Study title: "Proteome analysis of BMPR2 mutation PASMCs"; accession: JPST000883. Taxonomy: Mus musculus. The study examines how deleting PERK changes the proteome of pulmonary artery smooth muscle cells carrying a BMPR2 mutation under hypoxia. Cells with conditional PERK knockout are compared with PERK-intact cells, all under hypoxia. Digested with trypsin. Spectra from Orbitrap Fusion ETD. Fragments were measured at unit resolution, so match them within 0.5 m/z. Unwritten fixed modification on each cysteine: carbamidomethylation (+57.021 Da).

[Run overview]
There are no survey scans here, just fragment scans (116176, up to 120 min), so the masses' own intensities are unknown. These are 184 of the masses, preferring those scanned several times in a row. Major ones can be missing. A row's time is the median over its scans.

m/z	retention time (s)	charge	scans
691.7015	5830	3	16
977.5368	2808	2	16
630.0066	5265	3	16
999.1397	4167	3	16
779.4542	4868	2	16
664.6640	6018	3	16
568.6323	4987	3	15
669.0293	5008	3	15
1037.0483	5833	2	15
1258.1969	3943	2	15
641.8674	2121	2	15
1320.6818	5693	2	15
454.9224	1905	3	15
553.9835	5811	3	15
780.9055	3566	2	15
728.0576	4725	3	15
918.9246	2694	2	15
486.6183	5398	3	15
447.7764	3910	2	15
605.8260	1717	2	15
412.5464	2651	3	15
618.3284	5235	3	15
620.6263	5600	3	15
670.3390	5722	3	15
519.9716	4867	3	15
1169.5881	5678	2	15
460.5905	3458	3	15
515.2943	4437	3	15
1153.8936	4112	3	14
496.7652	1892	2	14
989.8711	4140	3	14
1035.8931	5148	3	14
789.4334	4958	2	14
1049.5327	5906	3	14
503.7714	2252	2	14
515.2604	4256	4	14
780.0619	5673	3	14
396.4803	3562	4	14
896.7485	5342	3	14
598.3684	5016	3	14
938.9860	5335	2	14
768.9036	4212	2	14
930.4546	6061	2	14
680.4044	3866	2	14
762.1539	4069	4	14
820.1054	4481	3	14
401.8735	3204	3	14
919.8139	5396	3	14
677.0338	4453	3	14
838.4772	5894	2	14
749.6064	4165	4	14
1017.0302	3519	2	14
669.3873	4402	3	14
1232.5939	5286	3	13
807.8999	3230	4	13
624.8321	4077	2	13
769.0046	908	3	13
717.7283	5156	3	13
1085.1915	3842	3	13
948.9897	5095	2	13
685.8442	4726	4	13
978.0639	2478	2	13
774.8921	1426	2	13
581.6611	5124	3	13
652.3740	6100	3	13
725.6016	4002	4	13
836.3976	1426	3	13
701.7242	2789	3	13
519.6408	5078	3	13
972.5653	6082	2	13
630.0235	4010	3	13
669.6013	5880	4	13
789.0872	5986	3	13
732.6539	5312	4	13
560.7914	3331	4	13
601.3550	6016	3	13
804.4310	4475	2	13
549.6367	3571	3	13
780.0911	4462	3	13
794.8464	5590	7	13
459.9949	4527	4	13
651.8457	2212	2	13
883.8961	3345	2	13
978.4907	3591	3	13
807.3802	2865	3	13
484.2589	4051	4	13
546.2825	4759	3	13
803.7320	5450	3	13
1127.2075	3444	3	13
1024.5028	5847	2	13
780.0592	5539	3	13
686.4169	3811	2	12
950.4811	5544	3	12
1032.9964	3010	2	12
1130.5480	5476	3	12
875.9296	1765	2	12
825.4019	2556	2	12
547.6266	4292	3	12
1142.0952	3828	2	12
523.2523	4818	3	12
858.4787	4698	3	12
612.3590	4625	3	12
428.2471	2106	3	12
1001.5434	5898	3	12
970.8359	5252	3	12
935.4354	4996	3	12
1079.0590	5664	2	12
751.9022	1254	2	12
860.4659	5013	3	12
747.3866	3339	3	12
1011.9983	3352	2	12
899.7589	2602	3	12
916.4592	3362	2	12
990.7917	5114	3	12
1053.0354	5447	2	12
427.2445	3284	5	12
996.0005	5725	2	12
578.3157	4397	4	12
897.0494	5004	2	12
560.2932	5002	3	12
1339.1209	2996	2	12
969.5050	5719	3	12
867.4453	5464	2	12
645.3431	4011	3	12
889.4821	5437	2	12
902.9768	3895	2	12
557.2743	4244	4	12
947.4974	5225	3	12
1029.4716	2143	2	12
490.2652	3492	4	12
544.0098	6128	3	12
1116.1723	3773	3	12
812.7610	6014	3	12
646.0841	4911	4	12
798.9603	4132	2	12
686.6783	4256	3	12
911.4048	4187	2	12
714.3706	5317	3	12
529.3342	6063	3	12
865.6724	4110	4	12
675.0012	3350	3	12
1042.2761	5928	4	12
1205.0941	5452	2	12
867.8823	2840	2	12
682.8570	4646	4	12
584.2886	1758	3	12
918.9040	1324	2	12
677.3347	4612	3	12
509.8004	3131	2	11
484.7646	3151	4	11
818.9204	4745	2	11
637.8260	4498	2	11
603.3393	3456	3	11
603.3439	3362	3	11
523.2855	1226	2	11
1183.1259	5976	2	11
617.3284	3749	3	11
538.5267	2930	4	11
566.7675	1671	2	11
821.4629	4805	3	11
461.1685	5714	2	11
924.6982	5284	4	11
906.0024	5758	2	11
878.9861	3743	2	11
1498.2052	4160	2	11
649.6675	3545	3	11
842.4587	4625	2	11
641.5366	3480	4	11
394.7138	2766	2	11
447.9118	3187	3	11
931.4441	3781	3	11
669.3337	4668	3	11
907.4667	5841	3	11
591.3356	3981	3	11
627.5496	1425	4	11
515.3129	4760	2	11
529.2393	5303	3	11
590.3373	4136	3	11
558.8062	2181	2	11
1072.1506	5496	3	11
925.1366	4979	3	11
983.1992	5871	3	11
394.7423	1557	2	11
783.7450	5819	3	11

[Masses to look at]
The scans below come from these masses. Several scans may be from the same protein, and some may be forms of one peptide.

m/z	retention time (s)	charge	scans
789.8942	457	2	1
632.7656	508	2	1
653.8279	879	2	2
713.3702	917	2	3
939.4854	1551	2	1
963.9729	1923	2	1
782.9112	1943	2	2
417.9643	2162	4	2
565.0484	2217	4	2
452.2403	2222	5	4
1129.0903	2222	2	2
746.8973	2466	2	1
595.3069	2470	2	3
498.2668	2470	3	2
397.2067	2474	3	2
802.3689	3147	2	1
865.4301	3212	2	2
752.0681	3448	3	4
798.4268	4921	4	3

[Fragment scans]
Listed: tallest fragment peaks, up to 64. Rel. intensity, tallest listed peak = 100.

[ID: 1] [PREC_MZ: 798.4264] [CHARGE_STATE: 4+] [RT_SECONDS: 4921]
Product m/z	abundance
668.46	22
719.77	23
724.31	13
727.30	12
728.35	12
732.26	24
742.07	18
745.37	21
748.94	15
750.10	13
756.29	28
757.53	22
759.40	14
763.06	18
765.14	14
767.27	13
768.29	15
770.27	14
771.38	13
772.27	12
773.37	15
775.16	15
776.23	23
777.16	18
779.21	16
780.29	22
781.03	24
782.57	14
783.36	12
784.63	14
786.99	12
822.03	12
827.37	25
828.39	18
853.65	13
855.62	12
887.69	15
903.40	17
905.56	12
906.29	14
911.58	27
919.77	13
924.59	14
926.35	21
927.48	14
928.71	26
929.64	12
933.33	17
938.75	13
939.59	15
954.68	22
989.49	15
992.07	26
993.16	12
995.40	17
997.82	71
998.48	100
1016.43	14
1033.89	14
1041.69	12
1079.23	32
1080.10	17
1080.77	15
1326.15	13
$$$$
Sequence: TVTSAAMTSALPIIQKLEPQIAVANTYACK
Confidence: good, 90%
From: Perilipin-2 (Plin2, P43883)
Fragment assignments: 745.37 (b8-H2O) | 756.29 (y6) | 827.37 (y7) | 853.65 (y15^2) | 903.40 (b10-H2O) | 926.35 (y8) | 927.48 (y8+i) | 928.71 (b18^2) | 997.82 (y28^3) | 1016.43 (b11-H2O) | 1079.23 (y19^2)

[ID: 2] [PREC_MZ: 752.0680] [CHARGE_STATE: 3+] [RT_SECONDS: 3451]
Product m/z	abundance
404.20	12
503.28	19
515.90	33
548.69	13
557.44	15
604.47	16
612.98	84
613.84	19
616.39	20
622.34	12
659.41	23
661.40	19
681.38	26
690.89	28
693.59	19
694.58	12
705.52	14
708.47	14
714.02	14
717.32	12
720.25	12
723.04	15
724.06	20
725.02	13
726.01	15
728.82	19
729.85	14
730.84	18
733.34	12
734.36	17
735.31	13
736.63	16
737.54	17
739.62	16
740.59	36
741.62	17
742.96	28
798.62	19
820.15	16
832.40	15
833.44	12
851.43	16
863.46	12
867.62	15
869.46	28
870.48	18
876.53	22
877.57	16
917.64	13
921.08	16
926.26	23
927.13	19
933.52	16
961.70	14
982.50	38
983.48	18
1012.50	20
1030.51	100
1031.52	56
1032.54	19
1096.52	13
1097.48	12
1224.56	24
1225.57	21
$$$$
Sequence: MEERLPILNQPTSEIVASAR
Confidence: firm, 99%
From: Perilipin-2 (Plin2, P43883)
Fragment assignments: 404.20 (y4) | 503.28 (y5) | 515.90 (y10^2) | 612.98 (b10^2) | 616.39 (y6) | 659.41 (b5) | 661.40 (b11^2) | 693.59 (y13^2) | 798.62 (y15^2) | 820.15 (b14^2) | 832.40 (y8) | 851.43 (b7-H2O) | 867.62 (b15-H2O^2) | 869.46 (b7) | 870.48 (b7+i) | 876.53 (b15^2) | 926.26 (b16^2) | 933.52 (y9) | 961.70 (b17^2) | 982.50 (b8) | 983.48 (b8+i) | 1030.51 (y10) | 1031.52 (y10+i) | 1096.52 (b9) | 1224.56 (b10) | 1225.57 (b10+i)

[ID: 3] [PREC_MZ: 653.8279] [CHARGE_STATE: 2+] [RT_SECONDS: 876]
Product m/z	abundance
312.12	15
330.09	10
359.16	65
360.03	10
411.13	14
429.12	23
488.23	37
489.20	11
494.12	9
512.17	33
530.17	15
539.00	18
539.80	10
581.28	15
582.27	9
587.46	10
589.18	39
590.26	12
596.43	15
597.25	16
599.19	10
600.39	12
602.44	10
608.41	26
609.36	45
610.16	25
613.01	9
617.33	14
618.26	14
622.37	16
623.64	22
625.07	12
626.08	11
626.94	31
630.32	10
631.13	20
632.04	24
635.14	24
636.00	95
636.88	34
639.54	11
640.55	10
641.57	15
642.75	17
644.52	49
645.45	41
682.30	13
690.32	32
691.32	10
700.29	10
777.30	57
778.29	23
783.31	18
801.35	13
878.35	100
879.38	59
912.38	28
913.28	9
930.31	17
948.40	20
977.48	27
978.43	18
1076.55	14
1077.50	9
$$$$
Sequence: ETVVTSTTEPSR
Confidence: firm, 99%
From: Glucosidase 2 subunit beta (Prkcsh, O08795)
Fragment assignments: 312.12 (b3-H2O) | 330.09 (b3) | 359.16 (y3) | 360.03 (y3+i) | 411.13 (b4-H2O) | 429.12 (b4) | 488.23 (y4) | 512.17 (b5-H2O) | 530.17 (b5) | 589.18 (y5) | 590.26 (y5+i) | 599.19 (b6-H2O) | 617.33 (b6) | 644.52 (prec-H2O^2) | 690.32 (y6) | 691.32 (y6+i) | 700.29 (b7-H2O) | 777.30 (y7) | 778.29 (y7+i) | 801.35 (b8-H2O) | 878.35 (y8) | 879.38 (y8+i) | 930.31 (b9-H2O) | 948.40 (b9) | 977.48 (y9) | 978.43 (y9+i) | 1076.55 (y10) | 1077.50 (y10+i)

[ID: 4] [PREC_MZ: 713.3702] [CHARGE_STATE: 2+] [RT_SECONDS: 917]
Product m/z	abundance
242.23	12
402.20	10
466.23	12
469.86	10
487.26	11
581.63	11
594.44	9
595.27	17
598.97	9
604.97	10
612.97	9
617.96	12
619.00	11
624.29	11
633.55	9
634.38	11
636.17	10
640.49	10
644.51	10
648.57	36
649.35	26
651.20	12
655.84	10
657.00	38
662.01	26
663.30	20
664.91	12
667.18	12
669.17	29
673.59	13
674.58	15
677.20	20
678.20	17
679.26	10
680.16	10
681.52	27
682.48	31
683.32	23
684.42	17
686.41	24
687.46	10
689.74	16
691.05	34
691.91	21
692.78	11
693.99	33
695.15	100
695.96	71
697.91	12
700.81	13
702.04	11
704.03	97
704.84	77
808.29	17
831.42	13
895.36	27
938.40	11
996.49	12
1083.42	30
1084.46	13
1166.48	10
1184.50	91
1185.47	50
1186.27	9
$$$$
Sequence: LKTSTSNVEQYR
Confidence: firm, 99%
From: Nucleoprotein TPR (Tpr, F6ZDS4)
Fragment assignments: 242.23 (b2) | 402.20 (a4) | 466.23 (y3) | 595.27 (y4) | 657.00 (y11^2) | 704.03 (prec-H2O^2) | 808.29 (y6) | 831.42 (b8) | 895.36 (y7) | 996.49 (y8) | 1083.42 (y9) | 1084.46 (y9+i) | 1166.48 (y10-H2O) | 1184.50 (y10) | 1185.47 (y10+i)

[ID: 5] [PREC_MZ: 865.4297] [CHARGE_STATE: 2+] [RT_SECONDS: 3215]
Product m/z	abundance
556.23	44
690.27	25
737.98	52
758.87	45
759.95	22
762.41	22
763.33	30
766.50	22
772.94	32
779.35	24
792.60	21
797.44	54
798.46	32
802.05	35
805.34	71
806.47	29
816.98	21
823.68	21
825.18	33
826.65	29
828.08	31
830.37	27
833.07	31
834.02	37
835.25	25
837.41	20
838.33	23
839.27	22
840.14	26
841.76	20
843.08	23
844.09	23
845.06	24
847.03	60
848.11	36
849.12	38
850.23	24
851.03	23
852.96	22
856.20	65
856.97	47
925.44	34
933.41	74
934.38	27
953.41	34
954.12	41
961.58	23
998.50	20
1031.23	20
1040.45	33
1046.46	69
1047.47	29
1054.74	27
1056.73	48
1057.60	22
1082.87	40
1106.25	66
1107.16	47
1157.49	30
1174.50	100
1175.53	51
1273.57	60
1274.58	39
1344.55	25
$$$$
Sequence: GSQLAVQLQDWDGNAK
Confidence: firm, 99%
From: Angiopoietin-related protein 4 (Angptl4, Q9Z1P8)
Fragment assignments: 556.23 (b6) | 690.27 (y6) | 779.35 (b8-H2O) | 797.44 (b8) | 798.46 (b8+i) | 805.34 (y7) | 806.47 (y7+i) | 856.20 (prec-H2O^2) | 925.44 (b9) | 933.41 (y8) | 934.38 (y8+i) | 1040.45 (b10) | 1046.46 (y9) | 1047.47 (y9+i) | 1174.50 (y10) | 1175.53 (y10+i) | 1273.57 (y11) | 1274.58 (y11+i) | 1344.55 (y12)

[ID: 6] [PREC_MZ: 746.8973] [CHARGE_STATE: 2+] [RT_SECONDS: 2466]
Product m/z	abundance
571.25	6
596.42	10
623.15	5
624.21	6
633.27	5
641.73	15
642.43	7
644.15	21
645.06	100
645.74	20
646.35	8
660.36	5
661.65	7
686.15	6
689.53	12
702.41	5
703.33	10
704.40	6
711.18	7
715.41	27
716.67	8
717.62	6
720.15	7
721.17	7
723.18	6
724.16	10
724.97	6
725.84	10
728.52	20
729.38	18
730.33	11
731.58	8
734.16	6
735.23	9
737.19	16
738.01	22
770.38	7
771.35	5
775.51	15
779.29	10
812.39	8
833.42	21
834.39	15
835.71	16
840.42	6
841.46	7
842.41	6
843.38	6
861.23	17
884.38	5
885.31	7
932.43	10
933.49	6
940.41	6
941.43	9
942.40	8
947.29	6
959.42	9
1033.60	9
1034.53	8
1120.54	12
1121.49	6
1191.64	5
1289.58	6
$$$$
Sequence: DSVASTVSGVVDKTK
Confidence: firm, 99%
From: Perilipin-2 (Plin2, P43883)
Fragment assignments: 596.42 (y12^2) | 645.74 (y13^2) | 660.36 (b7) | 689.53 (y6 or y14^2) | 738.01 (prec-H2O^2) | 833.42 (y8) | 885.31 (b10-H2O) | 932.43 (y9) | 933.49 (y9+i) | 1033.60 (y10) | 1120.54 (y11) | 1121.49 (y11+i) | 1191.64 (y12)

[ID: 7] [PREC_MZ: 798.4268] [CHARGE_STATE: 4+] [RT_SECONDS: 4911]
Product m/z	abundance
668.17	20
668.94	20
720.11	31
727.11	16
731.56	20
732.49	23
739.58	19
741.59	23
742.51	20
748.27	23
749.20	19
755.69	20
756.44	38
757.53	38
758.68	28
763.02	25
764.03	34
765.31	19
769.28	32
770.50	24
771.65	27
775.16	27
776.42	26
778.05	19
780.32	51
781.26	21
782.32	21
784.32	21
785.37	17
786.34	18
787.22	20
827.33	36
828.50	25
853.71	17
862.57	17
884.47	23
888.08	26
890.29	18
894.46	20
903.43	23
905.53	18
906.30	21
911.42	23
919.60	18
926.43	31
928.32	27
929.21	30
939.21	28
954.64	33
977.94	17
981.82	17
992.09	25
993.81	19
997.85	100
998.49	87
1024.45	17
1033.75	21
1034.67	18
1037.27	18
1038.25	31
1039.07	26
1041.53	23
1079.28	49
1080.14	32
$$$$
Same precursor as scan 1 and at about the same time. Recurring here: that scan's y6, y7, y8, y15^2 and y19^2.
Sequence: TVTSAAMTSALPIIQKLEPQIAVANTYACK
Confidence: good, 90%
From: Perilipin-2 (Plin2, P43883)
Fragment assignments: 720.11 (y19^3) | 756.44 (y6) | 827.33 (y7) | 853.71 (y15^2) | 926.43 (y8) | 997.85 (y28^3 or y9) | 1079.28 (y19^2)

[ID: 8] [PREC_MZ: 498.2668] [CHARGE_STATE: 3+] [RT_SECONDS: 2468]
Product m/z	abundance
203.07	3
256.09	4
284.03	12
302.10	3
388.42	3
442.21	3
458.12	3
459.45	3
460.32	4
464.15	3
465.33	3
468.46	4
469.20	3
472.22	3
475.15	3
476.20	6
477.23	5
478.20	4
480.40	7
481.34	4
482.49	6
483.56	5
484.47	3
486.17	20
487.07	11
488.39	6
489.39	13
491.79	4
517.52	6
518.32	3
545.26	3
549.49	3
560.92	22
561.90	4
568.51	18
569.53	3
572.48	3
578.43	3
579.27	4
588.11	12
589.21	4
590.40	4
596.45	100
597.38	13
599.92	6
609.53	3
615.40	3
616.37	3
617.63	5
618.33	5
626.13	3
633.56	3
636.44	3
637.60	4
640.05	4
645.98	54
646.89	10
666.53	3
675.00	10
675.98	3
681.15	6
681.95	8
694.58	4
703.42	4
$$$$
Sequence: DSVASTVSGVVDKTK
Confidence: good, 90%
From: Perilipin-2 (Plin2, P43883)
Fragment assignments: 203.07 (b2) | 284.03 (b3-H2O) | 302.10 (b3) | 560.92 (y11^2) | 596.45 (y12^2) | 645.98 (y13^2)

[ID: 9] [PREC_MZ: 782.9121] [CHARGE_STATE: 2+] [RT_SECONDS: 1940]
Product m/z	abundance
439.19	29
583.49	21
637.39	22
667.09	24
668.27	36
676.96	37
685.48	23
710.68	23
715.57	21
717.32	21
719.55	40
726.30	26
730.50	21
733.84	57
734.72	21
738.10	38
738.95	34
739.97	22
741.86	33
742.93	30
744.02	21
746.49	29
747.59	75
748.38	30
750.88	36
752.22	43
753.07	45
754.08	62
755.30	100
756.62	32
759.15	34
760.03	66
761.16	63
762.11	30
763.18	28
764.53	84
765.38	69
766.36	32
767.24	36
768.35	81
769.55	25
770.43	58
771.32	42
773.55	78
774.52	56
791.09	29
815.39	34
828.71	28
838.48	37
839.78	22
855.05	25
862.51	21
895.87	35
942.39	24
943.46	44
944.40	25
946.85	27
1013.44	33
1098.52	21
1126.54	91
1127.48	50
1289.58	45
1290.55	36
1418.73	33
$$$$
Sequence: VLMVDRNNAIYEK
Confidence: firm, 99%
From: Transforming growth factor beta-1 proprotein (Tgfb1, P04202)
Fragment assignments: 439.19 (y3) | 676.96 (y11^2) | 942.39 (b8) | 1013.44 (b9) | 1126.54 (b10) | 1127.48 (b10+i) | 1289.58 (b11) | 1290.55 (b11+i) | 1418.73 (b12)

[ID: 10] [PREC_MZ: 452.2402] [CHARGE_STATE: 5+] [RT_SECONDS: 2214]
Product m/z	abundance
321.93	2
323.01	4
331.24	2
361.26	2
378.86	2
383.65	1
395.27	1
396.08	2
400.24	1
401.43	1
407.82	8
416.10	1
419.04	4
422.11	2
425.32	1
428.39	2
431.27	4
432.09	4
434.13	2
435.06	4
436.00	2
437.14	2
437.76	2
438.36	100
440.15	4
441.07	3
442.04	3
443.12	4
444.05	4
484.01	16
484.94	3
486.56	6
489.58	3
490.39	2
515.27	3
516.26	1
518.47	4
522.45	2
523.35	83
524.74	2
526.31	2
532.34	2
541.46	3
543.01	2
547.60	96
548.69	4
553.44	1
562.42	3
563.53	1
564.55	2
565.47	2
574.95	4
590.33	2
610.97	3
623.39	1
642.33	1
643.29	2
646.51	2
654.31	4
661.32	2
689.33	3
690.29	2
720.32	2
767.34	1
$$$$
Sequence: APFFRGDQEKDPLLQDKPR
Confidence: good, 90%
From: Transmembrane glycoprotein NMB (Gpnmb, Q99P91)
Fragment assignments: 515.27 (y4)

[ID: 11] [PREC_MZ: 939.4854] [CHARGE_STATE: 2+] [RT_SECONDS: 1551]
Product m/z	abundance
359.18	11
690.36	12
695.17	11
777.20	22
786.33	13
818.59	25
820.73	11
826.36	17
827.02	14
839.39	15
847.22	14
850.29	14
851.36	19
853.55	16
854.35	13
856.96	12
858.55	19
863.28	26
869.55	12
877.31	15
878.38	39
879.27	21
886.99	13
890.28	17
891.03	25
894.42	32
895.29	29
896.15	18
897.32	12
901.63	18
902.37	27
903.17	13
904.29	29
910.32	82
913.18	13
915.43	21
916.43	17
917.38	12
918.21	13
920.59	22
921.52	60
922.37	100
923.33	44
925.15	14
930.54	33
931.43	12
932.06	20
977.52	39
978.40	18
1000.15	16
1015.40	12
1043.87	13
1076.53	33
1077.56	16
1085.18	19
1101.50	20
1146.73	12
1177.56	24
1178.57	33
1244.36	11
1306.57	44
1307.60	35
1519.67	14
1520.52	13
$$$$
Against scan 3, the neutral mass is about 571.32 Da heavier. Recurring here: that scan's y6, y7, y8, y9 and y10. Moved by the same mass: scan 3's b5 to 1101.50 (b10 here), b9 to 1519.67 (b14 here).
Sequence: LLCGKETVVTSTTEPSR
Confidence: firm, 99%
From: Glucosidase 2 subunit beta (Prkcsh, O08795)
Fragment assignments: 359.18 (y3 or a3) | 690.36 (y6) | 777.20 (y7) | 826.36 (y15^2) | 878.38 (y8) | 879.27 (y8+i) | 930.54 (prec-H2O^2) | 977.52 (y9) | 978.40 (y9+i) | 1076.53 (y10) | 1077.56 (y10+i) | 1101.50 (b10) | 1177.56 (y11) | 1306.57 (y12) | 1307.60 (y12+i) | 1519.67 (b14) | 1520.52 (b14+i)

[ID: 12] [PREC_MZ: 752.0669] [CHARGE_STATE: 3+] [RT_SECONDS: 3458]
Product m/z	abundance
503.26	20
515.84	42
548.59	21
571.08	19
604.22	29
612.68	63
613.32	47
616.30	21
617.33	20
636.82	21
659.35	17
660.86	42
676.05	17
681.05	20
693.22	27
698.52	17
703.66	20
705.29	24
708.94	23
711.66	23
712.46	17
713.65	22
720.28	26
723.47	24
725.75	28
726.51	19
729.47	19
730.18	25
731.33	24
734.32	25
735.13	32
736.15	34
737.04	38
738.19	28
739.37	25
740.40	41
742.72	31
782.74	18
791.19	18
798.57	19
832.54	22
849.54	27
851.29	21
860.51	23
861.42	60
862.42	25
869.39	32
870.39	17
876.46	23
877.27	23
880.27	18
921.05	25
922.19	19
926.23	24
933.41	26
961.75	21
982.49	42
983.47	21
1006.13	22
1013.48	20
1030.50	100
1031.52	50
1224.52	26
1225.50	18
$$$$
The same precursor as scan 2 and at about the same time. Shared peaks include that scan's b17^2, y5, y6, y8, y9, y10, y10^2 and y15^2.
Sequence: MEERLPILNQPTSEIVASAR
Confidence: firm, 99%
From: Perilipin-2 (Plin2, P43883)
Fragment assignments: 503.26 (y5) | 515.84 (y10^2) | 612.68 (b10^2) | 616.30 (y6) | 636.82 (y12^2) | 659.35 (b5) | 798.57 (y15^2) | 832.54 (y8) | 869.39 (b7) | 870.39 (b7+i) | 876.46 (b15^2) | 926.23 (b16^2) | 933.41 (y9) | 961.75 (b17^2) | 982.49 (b8) | 983.47 (b8+i) | 1013.48 (y10-NH3) | 1030.50 (y10) | 1031.52 (y10+i) | 1224.52 (b10) | 1225.50 (b10+i)

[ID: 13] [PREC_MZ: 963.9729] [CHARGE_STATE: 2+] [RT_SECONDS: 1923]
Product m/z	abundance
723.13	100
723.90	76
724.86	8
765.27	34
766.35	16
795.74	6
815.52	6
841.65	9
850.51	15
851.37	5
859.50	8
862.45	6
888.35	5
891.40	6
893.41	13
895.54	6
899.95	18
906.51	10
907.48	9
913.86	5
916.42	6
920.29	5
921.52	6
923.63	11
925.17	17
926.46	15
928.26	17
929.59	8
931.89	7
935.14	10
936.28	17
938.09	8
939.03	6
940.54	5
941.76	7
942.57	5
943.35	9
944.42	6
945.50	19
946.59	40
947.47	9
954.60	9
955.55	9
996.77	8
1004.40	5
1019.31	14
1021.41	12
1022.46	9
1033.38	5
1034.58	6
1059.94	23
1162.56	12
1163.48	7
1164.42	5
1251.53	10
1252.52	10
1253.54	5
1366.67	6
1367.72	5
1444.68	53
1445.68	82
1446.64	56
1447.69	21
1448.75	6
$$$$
Sequence: KVEGFDMVQKPSNYER
Confidence: good, 90%
From: Perilipin-2 (Plin2, P43883)
Fragment assignments: 765.27 (y6) | 766.35 (y6+i) | 850.51 (y14^2) | 888.35 (b8-H2O) | 893.41 (y7) | 899.95 (y15^2) | 906.51 (b8) | 1004.40 (y8-NH3) | 1021.41 (y8) | 1022.46 (y8+i) | 1034.58 (b9) | 1162.56 (b10) | 1163.48 (b10+i) | 1251.53 (y10) | 1366.67 (y11) | 1367.72 (y11+i)

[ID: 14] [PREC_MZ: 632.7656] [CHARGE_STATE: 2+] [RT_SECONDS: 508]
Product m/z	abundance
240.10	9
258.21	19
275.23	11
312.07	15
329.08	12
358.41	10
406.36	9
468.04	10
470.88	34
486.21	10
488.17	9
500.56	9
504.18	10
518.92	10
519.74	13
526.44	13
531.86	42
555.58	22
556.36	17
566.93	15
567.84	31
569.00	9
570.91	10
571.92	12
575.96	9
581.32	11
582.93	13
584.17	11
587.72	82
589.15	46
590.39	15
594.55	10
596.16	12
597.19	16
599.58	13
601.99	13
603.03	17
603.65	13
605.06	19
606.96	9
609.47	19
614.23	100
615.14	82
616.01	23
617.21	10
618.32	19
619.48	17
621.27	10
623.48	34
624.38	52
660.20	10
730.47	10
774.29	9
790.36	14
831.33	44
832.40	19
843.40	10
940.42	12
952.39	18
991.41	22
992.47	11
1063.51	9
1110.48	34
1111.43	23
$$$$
Sequence: MAACGNACQGPK
Confidence: firm, 99%
From: Angiopoietin-related protein 4 (Angptl4, Q9Z1P8)
Fragment assignments: 531.86 (y10^2) | 589.15 (y5) | 605.06 (b6) | 623.48 (prec-H2O^2) | 660.20 (y6) | 774.29 (y7) | 831.33 (y8) | 832.40 (y8+i) | 991.41 (y9) | 992.47 (y9+i)

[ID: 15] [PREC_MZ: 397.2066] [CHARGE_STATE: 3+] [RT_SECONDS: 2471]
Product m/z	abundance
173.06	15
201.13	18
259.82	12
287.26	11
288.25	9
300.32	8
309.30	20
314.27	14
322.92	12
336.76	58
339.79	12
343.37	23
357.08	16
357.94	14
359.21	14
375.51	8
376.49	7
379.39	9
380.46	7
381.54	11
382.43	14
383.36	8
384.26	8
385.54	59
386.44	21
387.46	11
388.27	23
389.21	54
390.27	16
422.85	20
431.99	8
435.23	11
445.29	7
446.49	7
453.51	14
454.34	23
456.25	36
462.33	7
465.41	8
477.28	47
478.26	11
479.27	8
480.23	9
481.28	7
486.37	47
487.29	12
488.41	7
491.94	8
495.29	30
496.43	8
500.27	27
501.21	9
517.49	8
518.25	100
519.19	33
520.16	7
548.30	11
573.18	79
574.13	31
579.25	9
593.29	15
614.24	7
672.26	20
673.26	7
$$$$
Sequence: SLEDQVETLR
Confidence: firm, 99%
From: Glucosidase 2 subunit beta (Prkcsh, O08795)
Fragment assignments: 173.06 (a2) | 201.13 (b2) | 287.26 (b5^2) | 309.30 (y5^2) | 336.76 (b6^2) | 389.21 (y3) | 390.27 (y3+i) | 445.29 (b4) | 495.29 (y8^2) | 500.27 (y4-H2O) | 518.25 (y4) | 519.19 (y4+i) | 573.18 (b5) | 574.13 (b5+i) | 672.26 (b6) | 673.26 (b6+i)

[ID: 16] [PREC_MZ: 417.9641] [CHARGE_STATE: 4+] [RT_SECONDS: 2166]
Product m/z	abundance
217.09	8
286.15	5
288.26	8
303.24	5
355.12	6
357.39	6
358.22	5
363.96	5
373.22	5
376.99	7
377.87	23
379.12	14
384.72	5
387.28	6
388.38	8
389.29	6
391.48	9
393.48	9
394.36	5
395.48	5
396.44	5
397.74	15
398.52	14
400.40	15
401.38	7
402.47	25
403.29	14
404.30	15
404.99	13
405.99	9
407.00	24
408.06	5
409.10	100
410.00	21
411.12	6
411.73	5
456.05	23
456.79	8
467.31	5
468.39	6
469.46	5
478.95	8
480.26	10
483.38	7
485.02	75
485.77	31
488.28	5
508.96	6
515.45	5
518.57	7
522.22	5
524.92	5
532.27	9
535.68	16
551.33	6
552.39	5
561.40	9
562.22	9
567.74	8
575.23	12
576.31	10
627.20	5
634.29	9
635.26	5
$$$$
Sequence: no peptide assigned

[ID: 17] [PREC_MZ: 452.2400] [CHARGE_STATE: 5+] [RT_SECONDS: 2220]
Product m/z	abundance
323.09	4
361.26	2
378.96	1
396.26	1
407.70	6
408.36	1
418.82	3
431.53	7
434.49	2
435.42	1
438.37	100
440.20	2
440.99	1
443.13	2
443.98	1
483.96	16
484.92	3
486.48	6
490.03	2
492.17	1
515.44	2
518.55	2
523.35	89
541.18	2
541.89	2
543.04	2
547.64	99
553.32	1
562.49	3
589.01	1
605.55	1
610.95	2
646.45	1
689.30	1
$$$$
Sequence: APFFRGDQEKDPLLQDKPR
Confidence: good, 90%
From: Transmembrane glycoprotein NMB (Gpnmb, Q99P91)
Fragment assignments: 483.96 (y8^2 or y12-H2O^3)

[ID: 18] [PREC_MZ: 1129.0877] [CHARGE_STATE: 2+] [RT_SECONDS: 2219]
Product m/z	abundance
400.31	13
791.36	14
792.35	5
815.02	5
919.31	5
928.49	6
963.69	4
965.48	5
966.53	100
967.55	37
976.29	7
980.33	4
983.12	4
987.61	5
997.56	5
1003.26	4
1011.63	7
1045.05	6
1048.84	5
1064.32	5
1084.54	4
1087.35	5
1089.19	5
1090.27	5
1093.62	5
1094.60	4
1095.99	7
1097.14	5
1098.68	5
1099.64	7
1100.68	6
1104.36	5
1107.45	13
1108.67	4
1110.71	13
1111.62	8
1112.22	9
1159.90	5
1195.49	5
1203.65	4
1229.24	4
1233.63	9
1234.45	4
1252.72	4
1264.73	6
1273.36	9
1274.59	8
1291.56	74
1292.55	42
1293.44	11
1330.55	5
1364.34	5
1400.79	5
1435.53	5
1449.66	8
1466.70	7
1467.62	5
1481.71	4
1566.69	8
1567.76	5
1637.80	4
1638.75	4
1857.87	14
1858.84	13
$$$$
Sequence: APFFRGDQEKDPLLQDKPR
Confidence: good, 90%
From: Transmembrane glycoprotein NMB (Gpnmb, Q99P91)
Fragment assignments: 400.31 (y3) | 791.36 (b7) | 792.35 (b7+i) | 919.31 (b8) | 966.53 (y8) | 967.55 (y8+i) | 1045.05 (y17^2) | 1084.54 (y18-H2O^2) | 1093.62 (y18^2) | 1291.56 (b11) | 1292.55 (b11+i) | 1449.66 (y12-NH3) | 1466.70 (y12) | 1467.62 (y12+i) | 1857.87 (b16) | 1858.84 (b16+i)

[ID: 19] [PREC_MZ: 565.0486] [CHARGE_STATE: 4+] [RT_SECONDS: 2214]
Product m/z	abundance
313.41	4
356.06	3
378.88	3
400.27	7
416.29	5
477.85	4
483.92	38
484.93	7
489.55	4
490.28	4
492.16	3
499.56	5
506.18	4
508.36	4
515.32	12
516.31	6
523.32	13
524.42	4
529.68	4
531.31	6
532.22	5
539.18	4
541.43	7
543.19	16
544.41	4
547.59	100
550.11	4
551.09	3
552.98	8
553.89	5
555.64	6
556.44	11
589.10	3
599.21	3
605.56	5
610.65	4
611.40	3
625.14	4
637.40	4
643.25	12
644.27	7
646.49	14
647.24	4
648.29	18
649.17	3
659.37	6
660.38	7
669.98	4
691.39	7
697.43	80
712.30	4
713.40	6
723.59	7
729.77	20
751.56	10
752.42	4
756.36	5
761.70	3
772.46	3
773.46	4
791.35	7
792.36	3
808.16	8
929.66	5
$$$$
Sequence: APFFRGDQEKDPLLQDKPR
Confidence: firm, 99%
From: Transmembrane glycoprotein NMB (Gpnmb, Q99P91)
Fragment assignments: 400.27 (y3) | 483.92 (y8^2 or y12-H2O^3) | 515.32 (y4) | 643.25 (y5) | 646.49 (b11^2) | 648.29 (y16^3 or a6) | 697.43 (y17^3) | 729.77 (y18^3) | 751.56 (b13^2) | 756.36 (y6)

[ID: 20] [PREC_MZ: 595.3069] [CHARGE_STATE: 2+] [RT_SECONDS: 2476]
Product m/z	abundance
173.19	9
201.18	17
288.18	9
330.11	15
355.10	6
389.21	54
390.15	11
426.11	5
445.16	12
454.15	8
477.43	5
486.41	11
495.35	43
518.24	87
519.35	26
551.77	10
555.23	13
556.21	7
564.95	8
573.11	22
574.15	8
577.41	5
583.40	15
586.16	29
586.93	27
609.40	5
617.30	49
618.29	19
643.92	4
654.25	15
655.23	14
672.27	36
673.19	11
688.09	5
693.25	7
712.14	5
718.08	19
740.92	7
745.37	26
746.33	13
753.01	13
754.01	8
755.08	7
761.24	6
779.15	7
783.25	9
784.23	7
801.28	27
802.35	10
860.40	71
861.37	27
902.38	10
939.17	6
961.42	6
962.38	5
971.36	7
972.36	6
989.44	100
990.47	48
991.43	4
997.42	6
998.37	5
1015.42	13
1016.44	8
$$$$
Same neutral mass as scan 15, at another charge and at about the same time. Shared peaks include scan 15's b2, b4, b5, b6, y3, y4 and y8^2.
Sequence: SLEDQVETLR
Confidence: firm, 99%
From: Glucosidase 2 subunit beta (Prkcsh, O08795)
Fragment assignments: 173.19 (a2) | 201.18 (b2) | 288.18 (y2) | 330.11 (b3) | 389.21 (y3) | 390.15 (y3+i) | 445.16 (b4) | 495.35 (y8^2) | 518.24 (y4) | 519.35 (y4+i) | 551.77 (y9^2) | 555.23 (b5-H2O) | 573.11 (b5) | 574.15 (b5+i) | 586.16 (prec-H2O^2) | 617.30 (y5) | 618.29 (y5+i) | 654.25 (b6-H2O) | 672.27 (b6) | 673.19 (b6+i) | 745.37 (y6) | 746.33 (y6+i) | 783.25 (b7-H2O) | 801.28 (b7) | 802.35 (b7+i) | 860.40 (y7) | 861.37 (y7+i) | 902.38 (b8) | 971.36 (y8-H2O) | 989.44 (y8) | 990.47 (y8+i) | 997.42 (b9-H2O) | 1015.42 (b9) | 1016.44 (b9+i)

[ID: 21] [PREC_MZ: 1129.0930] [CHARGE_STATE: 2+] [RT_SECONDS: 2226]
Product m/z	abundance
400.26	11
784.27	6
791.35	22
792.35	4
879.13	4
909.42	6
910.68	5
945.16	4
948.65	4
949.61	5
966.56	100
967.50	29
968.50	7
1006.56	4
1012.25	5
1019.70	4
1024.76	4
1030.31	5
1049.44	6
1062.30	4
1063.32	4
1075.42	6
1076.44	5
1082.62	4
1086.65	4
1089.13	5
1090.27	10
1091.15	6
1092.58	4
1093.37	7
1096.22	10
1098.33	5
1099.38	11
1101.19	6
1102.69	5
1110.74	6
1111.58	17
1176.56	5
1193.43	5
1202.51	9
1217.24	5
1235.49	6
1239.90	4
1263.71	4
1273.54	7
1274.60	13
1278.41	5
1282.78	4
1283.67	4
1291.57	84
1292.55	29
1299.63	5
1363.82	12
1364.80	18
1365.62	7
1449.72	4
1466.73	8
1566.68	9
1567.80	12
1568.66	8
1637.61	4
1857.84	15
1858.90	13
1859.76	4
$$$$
The same precursor as scan 18 and at about the same time. The peaks in common include scan 18's b7, b11, b16, y3, y8 and y12.
Sequence: APFFRGDQEKDPLLQDKPR
Confidence: good, 90%
From: Transmembrane glycoprotein NMB (Gpnmb, Q99P91)
Fragment assignments: 400.26 (y3) | 791.35 (b7) | 792.35 (b7+i) | 949.61 (y8-NH3) | 966.56 (y8) | 967.50 (y8+i) | 1176.56 (b10) | 1273.54 (b11-H2O) | 1274.60 (b11-NH3) | 1291.57 (b11) | 1292.55 (b11+i) | 1449.72 (y12-NH3) | 1466.73 (y12) | 1857.84 (b16) | 1858.90 (b16+i)

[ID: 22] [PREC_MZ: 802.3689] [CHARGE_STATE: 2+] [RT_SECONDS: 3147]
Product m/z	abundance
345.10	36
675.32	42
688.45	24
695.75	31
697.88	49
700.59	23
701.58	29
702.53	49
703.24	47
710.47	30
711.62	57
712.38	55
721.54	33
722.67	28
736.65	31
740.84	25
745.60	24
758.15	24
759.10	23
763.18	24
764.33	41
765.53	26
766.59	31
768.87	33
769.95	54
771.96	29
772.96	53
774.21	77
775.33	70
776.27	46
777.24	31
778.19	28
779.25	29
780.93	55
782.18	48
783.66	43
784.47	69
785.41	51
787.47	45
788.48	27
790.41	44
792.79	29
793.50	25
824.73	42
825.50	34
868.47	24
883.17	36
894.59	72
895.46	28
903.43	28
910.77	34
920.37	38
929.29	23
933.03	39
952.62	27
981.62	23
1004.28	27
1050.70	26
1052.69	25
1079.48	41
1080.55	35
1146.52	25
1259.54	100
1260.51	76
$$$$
Sequence: SKESGWVENEIYY
Confidence: firm, 99%
From: Layilin (Layn, Q8C351)
Fragment assignments: 345.10 (y2 or b3) | 675.32 (b6) | 774.21 (b7) | 793.50 (prec-H2O^2) | 903.43 (b8) | 929.29 (y7) | 1146.52 (b10) | 1259.54 (y10) | 1260.51 (y10+i)

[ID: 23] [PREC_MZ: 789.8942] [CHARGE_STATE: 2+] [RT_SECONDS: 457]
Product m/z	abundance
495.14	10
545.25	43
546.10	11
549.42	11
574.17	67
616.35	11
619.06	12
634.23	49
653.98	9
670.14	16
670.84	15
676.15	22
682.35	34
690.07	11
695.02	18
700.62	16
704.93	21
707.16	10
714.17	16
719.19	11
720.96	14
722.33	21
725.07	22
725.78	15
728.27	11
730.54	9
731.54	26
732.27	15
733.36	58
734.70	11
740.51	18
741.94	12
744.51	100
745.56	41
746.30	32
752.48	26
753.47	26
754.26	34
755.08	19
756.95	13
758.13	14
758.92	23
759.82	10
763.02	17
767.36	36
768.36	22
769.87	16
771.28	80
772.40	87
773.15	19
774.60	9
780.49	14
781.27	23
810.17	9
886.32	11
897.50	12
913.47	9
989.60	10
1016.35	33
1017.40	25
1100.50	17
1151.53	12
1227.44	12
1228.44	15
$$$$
Sequence: THIQECKHPSVSR
Confidence: good, 90%
From: Mucolipin-1 (Mcoln1, Q99J21)
Fragment assignments: 545.25 (y5) | 546.10 (y5+i) | 670.84 (y11^2) | 682.35 (y6) | 897.50 (b7) | 1227.44 (y10)

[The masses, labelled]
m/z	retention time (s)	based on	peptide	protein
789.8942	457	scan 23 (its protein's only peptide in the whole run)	THIQECKHPSVSR	Mcoln1 (rests on one peptide)
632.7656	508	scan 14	MAACGNACQGPK	Angptl4
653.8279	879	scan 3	ETVVTSTTEPSR	Prkcsh
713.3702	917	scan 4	LKTSTSNVEQYR	Tpr
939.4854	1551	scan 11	LLCGKETVVTSTTEPSR	Prkcsh
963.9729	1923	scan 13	KVEGFDMVQKPSNYER	Plin2
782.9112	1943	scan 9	VLMVDRNNAIYEK	Tgfb1
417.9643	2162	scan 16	not assigned	-
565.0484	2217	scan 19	APFFRGDQEKDPLLQDKPR	Gpnmb
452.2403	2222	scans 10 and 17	APFFRGDQEKDPLLQDKPR	Gpnmb
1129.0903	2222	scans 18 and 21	APFFRGDQEKDPLLQDKPR	Gpnmb
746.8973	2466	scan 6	DSVASTVSGVVDKTK	Plin2
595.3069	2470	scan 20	SLEDQVETLR	Prkcsh
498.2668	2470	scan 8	DSVASTVSGVVDKTK	Plin2
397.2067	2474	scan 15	SLEDQVETLR	Prkcsh
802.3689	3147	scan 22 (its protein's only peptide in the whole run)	SKESGWVENEIYY	Layn (rests on one peptide)
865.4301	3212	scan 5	GSQLAVQLQDWDGNAK	Angptl4
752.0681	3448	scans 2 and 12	MEERLPILNQPTSEIVASAR	Plin2
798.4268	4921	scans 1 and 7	TVTSAAMTSALPIIQKLEPQIAVANTYACK	Plin2

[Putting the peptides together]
- Scans 1, 2, 6, 7, 8, 12 and 13: 4 peptides of Perilipin-2 (Plin2, P43883). These scans cover residues 56-85, 90-109, 128-142 and 202-217 of its 425 residues.
- Scans 3, 11, 15 and 20: 3 peptides of Glucosidase 2 subunit beta (Prkcsh, O08795). These scans cover residues 168-177 and 476-492 of its 521 residues.
- Scans 5 and 14: 2 peptides of Angiopoietin-related protein 4 (Angptl4, Q9Z1P8). These scans cover residues 73-84 and 274-289 of its 410 residues.